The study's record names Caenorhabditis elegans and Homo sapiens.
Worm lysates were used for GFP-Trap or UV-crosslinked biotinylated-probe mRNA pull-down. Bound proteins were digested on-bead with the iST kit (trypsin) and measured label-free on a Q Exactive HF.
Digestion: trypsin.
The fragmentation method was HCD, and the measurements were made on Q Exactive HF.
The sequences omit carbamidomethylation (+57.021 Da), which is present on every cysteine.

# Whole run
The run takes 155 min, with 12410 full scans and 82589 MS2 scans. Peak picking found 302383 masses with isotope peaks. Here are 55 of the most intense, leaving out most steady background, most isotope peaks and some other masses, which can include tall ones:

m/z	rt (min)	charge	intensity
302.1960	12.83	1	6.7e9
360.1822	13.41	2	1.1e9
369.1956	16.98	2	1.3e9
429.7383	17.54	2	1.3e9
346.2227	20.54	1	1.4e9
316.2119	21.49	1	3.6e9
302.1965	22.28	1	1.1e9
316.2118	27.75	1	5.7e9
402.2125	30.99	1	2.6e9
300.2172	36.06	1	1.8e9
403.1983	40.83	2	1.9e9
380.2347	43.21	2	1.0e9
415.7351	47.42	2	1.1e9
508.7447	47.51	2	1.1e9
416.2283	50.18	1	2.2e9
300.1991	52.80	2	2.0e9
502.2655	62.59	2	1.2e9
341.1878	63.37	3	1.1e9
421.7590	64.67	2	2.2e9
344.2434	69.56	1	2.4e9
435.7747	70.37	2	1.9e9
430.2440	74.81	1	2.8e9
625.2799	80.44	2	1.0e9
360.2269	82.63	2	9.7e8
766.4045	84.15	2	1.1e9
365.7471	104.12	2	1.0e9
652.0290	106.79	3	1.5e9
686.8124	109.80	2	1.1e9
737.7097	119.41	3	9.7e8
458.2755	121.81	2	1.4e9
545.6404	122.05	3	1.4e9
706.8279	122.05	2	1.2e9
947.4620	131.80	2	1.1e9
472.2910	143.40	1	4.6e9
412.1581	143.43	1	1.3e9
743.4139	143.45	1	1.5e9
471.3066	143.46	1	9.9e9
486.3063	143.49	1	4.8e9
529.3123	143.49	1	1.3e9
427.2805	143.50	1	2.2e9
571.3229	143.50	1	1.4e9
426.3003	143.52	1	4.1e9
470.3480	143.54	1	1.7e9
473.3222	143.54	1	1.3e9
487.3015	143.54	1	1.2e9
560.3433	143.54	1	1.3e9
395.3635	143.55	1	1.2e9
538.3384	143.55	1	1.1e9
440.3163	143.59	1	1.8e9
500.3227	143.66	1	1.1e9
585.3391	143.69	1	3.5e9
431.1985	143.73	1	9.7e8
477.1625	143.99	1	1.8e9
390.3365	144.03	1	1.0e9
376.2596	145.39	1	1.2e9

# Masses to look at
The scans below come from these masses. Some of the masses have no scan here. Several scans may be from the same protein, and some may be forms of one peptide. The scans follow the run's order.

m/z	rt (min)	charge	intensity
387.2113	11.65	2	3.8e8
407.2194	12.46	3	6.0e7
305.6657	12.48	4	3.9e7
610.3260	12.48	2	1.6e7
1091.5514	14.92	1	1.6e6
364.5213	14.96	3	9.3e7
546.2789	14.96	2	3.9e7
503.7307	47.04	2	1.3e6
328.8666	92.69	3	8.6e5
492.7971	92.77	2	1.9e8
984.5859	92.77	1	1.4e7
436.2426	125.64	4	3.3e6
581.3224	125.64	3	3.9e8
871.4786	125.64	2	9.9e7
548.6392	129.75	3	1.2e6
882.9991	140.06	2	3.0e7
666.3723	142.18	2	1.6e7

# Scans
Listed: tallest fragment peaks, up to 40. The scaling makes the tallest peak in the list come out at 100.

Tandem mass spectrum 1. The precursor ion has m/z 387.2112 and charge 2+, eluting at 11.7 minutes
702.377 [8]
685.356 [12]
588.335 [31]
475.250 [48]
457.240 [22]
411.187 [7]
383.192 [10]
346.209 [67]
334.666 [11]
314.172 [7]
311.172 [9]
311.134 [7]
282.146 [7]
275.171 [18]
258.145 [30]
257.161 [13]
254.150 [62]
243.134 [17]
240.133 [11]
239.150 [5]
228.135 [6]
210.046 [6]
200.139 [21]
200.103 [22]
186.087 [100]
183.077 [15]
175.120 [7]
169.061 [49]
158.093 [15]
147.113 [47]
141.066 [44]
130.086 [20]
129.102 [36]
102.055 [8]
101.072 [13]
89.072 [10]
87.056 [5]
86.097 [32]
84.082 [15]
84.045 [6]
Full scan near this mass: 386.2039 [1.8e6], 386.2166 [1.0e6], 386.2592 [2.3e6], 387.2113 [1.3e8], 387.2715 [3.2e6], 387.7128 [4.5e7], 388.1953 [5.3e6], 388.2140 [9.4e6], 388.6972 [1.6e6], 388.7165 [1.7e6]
Identified fragments: 147.113 is y1 +K | 275.171 is y2 +Q | 346.209 is y3 +A | 475.250 is y4 +E | 588.335 is y5 +I | 702.377 is y6 +N | 186.087 is b2 +AN | 129.102 is y1-H2O | 130.086 is y1-NH3 | 257.161 is y2-H2O | 258.145 is y2-NH3 | 457.240 is y4-H2O | 685.356 is y6-NH3 | 169.061 is b2-NH3 | 282.146 is b3-NH3 | 411.187 is b4-NH3 | 158.093 is a2 | 200.103 is int. AQ | 200.139 is int. NI-CO | 228.135 is int. NI | 243.134 is int. IE | 314.172 is int. IEA | 84.045 is immonium E-H2O | 84.082 is immonium K-NH3 | 86.097 is immonium L/I | 87.056 is immonium N | 101.072 is immonium Q | 102.055 is immonium E
Likeliest peptide: ANIEAQK
Reliability: secure
Source protein: Paramyosin (unc-15, P10567)

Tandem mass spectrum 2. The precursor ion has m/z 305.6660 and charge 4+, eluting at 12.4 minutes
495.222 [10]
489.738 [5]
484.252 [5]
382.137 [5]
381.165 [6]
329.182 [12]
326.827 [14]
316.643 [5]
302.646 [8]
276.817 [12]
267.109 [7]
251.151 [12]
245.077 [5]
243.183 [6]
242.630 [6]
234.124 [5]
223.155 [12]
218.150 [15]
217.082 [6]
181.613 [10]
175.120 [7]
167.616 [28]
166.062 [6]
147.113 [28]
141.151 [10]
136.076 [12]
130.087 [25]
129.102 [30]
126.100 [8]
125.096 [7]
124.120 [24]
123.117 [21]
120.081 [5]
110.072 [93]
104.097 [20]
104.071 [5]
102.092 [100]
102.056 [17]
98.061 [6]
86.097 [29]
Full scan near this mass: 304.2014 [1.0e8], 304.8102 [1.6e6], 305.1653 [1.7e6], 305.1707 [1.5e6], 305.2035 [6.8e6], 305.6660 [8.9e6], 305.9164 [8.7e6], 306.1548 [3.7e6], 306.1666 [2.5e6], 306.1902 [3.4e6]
Identified fragments: 147.113 is y1 +K | 218.150 is y2 +A | 484.252 is y4 +HE | 242.630 is y4^2 | 489.738 is y8^2 | 326.827 is y8^3 | 129.102 is y1-H2O | 130.087 is y1-NH3 | 329.182 is y3-H2O | 181.613 is b3-NH3^2 | 382.137 is int. HDE | 495.222 is int. LHDE | 86.097 is immonium L/I | 102.056 is immonium E | 110.072 is immonium H
Likeliest peptide: KLHDELHEAK
Reliability: probable
Source protein: Paramyosin (unc-15, P10567)

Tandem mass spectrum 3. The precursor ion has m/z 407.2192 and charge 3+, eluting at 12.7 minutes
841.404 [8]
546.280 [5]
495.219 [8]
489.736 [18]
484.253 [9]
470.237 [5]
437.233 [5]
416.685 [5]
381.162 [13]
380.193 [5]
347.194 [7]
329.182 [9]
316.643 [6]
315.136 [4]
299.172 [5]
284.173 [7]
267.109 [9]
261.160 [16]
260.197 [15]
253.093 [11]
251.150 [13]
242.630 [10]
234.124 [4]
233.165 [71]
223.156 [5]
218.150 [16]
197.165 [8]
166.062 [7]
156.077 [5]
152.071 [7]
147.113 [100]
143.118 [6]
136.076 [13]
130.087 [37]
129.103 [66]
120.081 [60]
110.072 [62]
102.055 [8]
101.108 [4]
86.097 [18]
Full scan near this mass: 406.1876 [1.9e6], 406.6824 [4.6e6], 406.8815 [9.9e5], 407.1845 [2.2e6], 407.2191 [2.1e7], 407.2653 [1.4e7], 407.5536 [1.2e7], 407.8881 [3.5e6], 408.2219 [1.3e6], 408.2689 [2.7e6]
Same neutral mass as scan 2, at another charge and at about the same time. Recurring here: scan 2's y1, y2, y4, y4^2 and y8^2.
Identified fragments: 147.113 is y1 +K | 218.150 is y2 +A | 347.194 is y3 +E | 484.253 is y4 +H | 242.630 is y4^2 | 299.172 is y5^2 +L | 841.404 is y7 +DE | 489.736 is y8^2 +H | 546.280 is y9^2 +L | 437.233 is b7^2 | 129.103 is y1-H2O | 130.087 is y1-NH3 | 329.182 is y3-H2O | 101.108 is a1 | 223.156 is int. LH-CO | 251.150 is int. LH | 253.093 is int. HD | 267.109 is int. HE | 380.193 is int. ELH | 495.219 is int. LHDE | 86.097 is immonium L/I | 102.055 is immonium E | 110.072 is immonium H
Likeliest peptide: KLHDELHEAK
Reliability: secure
Source protein: Paramyosin (unc-15, P10567)

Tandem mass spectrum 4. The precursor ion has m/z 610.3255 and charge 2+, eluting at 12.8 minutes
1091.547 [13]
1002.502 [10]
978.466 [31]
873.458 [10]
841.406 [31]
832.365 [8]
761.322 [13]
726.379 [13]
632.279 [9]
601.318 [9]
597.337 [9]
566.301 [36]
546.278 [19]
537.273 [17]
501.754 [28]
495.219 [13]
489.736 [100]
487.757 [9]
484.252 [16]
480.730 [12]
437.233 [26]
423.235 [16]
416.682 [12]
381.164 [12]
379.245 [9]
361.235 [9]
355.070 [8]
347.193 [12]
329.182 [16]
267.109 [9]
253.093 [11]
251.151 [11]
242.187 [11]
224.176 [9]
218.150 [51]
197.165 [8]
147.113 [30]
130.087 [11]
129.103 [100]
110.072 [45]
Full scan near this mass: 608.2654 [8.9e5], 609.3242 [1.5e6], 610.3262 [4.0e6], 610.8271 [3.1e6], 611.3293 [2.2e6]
Same neutral mass as scan 3, in a different charge state and at about the same time. Shared peaks include scan 3's b7^2, y1, y2, y3, y4, y7, y8^2 and y9^2.
Identified fragments: 147.113 is y1 +K | 218.150 is y2 +A | 347.193 is y3 +E | 484.252 is y4 +H | 597.337 is y5 +L | 726.379 is y6 +E | 841.406 is y7 +D | 978.466 is y8 +H | 489.736 is y8^2 | 1091.547 is y9 +L | 546.278 is y9^2 | 242.187 is b2 +KL | 379.245 is b3 +H | 873.458 is b7 | 437.233 is b7^2 | 1002.502 is b8 +E | 501.754 is b8^2 | 537.273 is b9^2 +A | 129.103 is y1-H2O | 130.087 is y1-NH3 | 329.182 is y3-H2O | 480.730 is y8-H2O^2 | 224.176 is b2-H2O | 361.235 is b3-H2O | 601.318 is p-H2O^2 | 251.151 is int. LH | 253.093 is int. HD | 267.109 is int. HE | 495.219 is int. LHDE | 110.072 is immonium H
Likeliest peptide: KLHDELHEAK
Reliability: secure
Source protein: Paramyosin (unc-15, P10567)

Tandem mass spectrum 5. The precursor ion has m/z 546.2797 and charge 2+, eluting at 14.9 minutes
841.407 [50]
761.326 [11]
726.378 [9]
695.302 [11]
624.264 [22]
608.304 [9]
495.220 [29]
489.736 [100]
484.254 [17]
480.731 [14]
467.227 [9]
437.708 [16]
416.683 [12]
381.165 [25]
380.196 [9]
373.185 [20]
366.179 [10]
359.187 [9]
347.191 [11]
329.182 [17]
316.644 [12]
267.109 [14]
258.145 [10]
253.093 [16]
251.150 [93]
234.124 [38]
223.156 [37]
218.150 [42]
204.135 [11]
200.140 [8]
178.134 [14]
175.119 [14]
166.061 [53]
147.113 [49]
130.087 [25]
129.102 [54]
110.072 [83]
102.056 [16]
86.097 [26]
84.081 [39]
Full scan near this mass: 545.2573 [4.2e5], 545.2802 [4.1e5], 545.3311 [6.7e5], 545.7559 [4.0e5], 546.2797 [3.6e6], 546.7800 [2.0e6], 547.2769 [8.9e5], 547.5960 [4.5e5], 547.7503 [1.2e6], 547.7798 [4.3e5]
Compared with scan 2, the neutral mass is about 128.09 Da lighter. The peaks in common include that scan's y1, y2, y4 and y8^2.
Identified fragments: 147.113 is y1 +K | 218.150 is y2 +A | 347.191 is y3 +E | 484.254 is y4 +H | 726.378 is y6 +EL | 841.407 is y7 +D | 489.736 is y8^2 +H | 251.150 is b2 +LH | 366.179 is b3 +D | 495.220 is b4 +E | 608.304 is b5 +L | 373.185 is b6^2 +H | 437.708 is b7^2 +E | 129.102 is y1-H2O | 130.087 is y1-NH3 | 200.140 is y2-H2O | 329.182 is y3-H2O | 467.227 is y4-NH3 | 480.731 is y8-H2O^2 | 223.156 is a2 | 253.093 is int. HD | 267.109 is int. HE | 380.196 is int. ELH | 84.081 is immonium K-NH3 | 86.097 is immonium L/I | 102.056 is immonium E | 110.072 is immonium H
Likeliest peptide: LHDELHEAK
Reliability: secure
Source protein: Paramyosin (unc-15, P10567)

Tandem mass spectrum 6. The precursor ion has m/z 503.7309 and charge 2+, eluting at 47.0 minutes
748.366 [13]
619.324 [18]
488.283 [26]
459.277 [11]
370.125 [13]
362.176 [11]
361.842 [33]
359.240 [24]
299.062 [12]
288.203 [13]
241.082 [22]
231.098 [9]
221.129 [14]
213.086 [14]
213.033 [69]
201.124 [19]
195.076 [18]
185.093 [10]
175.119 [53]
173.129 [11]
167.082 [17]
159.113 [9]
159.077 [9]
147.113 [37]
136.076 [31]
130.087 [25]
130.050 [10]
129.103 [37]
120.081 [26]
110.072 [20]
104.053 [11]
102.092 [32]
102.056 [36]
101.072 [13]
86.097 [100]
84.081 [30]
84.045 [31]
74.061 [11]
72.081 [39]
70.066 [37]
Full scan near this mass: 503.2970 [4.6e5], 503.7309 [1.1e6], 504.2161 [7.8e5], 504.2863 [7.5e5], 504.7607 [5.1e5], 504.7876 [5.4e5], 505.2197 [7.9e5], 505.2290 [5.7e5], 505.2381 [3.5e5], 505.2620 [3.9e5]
Identified fragments: 175.119 is y1 +R | 288.203 is y2 +L | 359.240 is y3 +A | 488.283 is y4 +E | 619.324 is y5 +M | 748.366 is y6 +E | 241.082 is b2-H2O | 370.125 is b3-H2O | 102.056 is a1 | 231.098 is a2 | 84.045 is immonium E-H2O | 86.097 is immonium L/I | 104.053 is immonium M
Likeliest peptide: EEEMEALR
Reliability: secure
Source protein: Paramyosin (unc-15, P10567)

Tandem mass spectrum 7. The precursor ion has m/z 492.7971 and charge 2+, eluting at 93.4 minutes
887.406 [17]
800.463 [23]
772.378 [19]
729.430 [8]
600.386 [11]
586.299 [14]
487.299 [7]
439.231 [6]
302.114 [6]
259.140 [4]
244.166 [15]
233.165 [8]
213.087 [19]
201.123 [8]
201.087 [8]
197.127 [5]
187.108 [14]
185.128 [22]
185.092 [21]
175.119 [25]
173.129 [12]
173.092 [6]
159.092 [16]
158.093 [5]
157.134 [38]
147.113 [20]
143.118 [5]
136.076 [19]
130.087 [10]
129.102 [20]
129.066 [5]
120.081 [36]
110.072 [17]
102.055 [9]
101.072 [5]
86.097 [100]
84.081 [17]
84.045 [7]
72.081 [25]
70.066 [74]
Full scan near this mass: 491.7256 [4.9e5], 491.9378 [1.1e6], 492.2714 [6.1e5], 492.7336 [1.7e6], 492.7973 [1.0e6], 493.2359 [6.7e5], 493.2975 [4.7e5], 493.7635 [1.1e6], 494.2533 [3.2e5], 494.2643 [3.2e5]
Identified fragments: 175.119 is y1 +R | 487.299 is y4 +QAL | 600.386 is y5 +L | 729.430 is y6 +E | 800.463 is y7 +A | 185.128 is b2 +AL | 158.093 is y1-NH3 | 157.134 is a2 | 84.045 is immonium E-H2O | 86.097 is immonium L/I | 101.072 is immonium Q | 102.055 is immonium E
Likeliest peptide: ALAELQALR
Reliability: secure
Source protein: Paramyosin (unc-15, P10567)

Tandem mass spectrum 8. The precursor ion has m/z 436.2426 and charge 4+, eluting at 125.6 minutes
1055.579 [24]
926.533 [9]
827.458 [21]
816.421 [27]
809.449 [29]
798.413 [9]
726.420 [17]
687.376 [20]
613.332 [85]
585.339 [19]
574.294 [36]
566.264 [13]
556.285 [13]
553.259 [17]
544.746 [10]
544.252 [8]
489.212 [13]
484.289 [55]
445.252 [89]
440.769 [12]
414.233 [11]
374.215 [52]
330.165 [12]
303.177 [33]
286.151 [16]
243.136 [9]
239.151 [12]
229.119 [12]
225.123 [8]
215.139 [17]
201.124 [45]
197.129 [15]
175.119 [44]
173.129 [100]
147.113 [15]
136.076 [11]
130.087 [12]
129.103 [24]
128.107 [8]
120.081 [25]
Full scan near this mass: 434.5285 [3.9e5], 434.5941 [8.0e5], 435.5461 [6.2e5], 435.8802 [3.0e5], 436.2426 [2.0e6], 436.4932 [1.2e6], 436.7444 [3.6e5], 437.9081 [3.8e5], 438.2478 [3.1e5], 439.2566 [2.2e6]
Identified fragments: 175.119 is y1 +R | 303.177 is y2 +Q | 374.215 is y3 +A | 445.252 is y4 +A | 574.294 is y5 +E | 687.376 is y6 +L | 816.421 is y7 +E | 484.289 is b4 | 613.332 is b5 +E | 726.420 is b6 +I | 827.458 is b7 +T | 414.233 is b7^2 | 926.533 is b8 +V | 1055.579 is b9 +E | 286.151 is y2-NH3 | 556.285 is y5-H2O | 798.413 is y7-H2O | 239.151 is b2-NH3 | 809.449 is b7-H2O | 585.339 is a5 | 173.129 is int. TV-CO | 197.129 is int. IT-H2O | 201.124 is int. TV | 215.139 is int. IT | 225.123 is int. EI-H2O | 229.119 is int. ID | 243.136 is int. EI | 330.165 is int. TVE
Likeliest peptide: VRIDEITVELEAAQR
Reliability: secure
Source protein: Paramyosin (unc-15, P10567)

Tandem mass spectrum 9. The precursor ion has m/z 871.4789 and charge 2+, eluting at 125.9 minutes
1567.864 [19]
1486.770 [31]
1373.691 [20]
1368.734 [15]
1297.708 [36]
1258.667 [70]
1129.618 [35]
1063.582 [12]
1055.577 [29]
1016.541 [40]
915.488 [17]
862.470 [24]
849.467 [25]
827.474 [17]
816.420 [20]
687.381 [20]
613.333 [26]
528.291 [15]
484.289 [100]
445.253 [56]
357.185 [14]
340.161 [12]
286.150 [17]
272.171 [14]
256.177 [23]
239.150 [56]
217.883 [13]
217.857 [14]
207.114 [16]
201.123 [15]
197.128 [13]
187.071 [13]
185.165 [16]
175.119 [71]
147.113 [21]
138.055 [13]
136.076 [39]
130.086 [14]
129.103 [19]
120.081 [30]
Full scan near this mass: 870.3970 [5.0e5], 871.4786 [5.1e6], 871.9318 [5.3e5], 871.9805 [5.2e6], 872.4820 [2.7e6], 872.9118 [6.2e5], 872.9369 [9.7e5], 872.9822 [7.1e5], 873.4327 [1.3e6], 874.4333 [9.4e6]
Same neutral mass as scan 8, in a different charge state and at about the same time. Shared peaks include scan 8's b4, b5, b9, y1, y4, y6 and y7.
Identified fragments: 175.119 is y1 +R | 445.253 is y4 +AAQ | 687.381 is y6 +LE | 816.420 is y7 +E | 915.488 is y8 +V | 1016.541 is y9 +T | 1129.618 is y10 +I | 1258.667 is y11 +E | 1373.691 is y12 +D | 1486.770 is y13 +I | 256.177 is b2 +VR | 484.289 is b4 +ID | 613.333 is b5 +E | 1055.577 is b9 | 528.291 is b9^2 | 1297.708 is b11 +LE | 1368.734 is b12 +A | 286.150 is y2-NH3 | 357.185 is y3-NH3 | 239.150 is b2-NH3 | 862.470 is p-H2O^2 | 201.123 is int. TV
Likeliest peptide: VRIDEITVELEAAQR
Reliability: secure
Source protein: Paramyosin (unc-15, P10567)

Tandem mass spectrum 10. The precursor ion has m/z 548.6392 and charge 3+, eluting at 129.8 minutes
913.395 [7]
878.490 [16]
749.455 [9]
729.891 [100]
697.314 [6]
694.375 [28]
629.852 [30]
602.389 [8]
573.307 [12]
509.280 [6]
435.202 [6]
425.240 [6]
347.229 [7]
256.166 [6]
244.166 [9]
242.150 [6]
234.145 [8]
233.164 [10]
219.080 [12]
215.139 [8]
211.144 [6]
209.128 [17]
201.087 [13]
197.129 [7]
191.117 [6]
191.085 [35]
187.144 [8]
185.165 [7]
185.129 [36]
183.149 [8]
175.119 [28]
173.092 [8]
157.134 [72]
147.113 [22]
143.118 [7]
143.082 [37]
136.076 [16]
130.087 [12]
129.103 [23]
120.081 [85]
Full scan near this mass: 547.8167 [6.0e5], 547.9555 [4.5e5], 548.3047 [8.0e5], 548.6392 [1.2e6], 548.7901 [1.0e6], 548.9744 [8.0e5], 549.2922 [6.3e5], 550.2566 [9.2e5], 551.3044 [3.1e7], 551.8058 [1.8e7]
Identified fragments: 175.119 is y1 +R | 435.202 is y3 +ME | 509.280 is y8^2 | 573.307 is y9^2 +Q | 629.852 is y10^2 +L | 694.375 is y11^2 +E | 729.891 is y12^2 +A | 185.129 is b2 +AL | 256.166 is b3 +A | 157.134 is a2 | 173.092 is int. AE-CO | 201.087 is int. AE | 242.150 is int. LQ
Likeliest peptide: ALAELQALRIEMER as its M+1 isotope
Reliability: secure
Source protein: Paramyosin (unc-15, P10567)

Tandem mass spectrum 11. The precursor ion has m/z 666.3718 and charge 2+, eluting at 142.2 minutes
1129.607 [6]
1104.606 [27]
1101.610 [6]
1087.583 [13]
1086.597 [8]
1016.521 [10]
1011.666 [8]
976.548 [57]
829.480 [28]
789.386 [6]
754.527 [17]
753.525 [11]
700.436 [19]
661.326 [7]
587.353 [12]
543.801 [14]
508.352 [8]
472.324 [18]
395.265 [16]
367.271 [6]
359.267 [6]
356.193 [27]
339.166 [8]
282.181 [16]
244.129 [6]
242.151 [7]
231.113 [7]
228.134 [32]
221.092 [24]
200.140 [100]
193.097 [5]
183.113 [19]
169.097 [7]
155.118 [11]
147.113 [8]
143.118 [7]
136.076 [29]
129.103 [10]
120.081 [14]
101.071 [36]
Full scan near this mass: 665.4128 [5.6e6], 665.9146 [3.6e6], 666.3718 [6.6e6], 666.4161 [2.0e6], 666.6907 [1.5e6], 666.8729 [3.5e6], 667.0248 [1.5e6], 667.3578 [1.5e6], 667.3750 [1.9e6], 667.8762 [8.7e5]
Identified fragments: 472.324 is y4 | 587.353 is y5 +D | 700.436 is y6 +I | 829.480 is y7 +E | 976.548 is y8 +F | 1104.606 is y9 +Q | 228.134 is b2 +NL | 356.193 is b3 +Q | 1016.521 is b8 | 1129.607 is b9 +L | 1086.597 is y9-H2O | 1087.583 is y9-NH3 | 543.801 is y9-H2O^2 | 339.166 is b3-NH3 | 200.140 is a2 | 1101.610 is a9 | 242.151 is int. LQ | 101.071 is immonium Q | 120.081 is immonium F
Likeliest peptide: NLQFEIDRLIA
Reliability: secure
Source protein: Paramyosin (unc-15, P10567)

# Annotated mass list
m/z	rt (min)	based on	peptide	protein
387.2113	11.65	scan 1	ANIEAQK	unc-15
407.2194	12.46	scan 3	KLHDELHEAK	unc-15
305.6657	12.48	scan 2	KLHDELHEAK	unc-15
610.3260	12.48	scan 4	KLHDELHEAK	unc-15
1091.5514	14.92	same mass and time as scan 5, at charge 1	LHDELHEAK	unc-15
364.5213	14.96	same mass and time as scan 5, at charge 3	LHDELHEAK	unc-15
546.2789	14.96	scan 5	LHDELHEAK	unc-15
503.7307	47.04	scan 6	EEEMEALR	unc-15
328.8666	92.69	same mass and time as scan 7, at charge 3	ALAELQALR	unc-15
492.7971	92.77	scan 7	ALAELQALR	unc-15
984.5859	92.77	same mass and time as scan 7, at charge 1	ALAELQALR	unc-15
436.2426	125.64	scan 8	VRIDEITVELEAAQR	unc-15
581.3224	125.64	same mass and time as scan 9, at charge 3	VRIDEITVELEAAQR	unc-15
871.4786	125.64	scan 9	VRIDEITVELEAAQR	unc-15
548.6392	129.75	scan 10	ALAELQALRIEMER as its M+1 isotope	unc-15
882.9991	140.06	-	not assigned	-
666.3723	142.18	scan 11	NLQFEIDRLIA	unc-15

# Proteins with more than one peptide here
- Scans 1, 2, 3, 4, 5, 6, 7, 8, 9, 10 and 11: 8 peptides of Paramyosin (unc-15, P10567). These scans cover residues 385-399, 431-440, 488-501, 507-514, 516-526 and 563-569 of its 872 residues.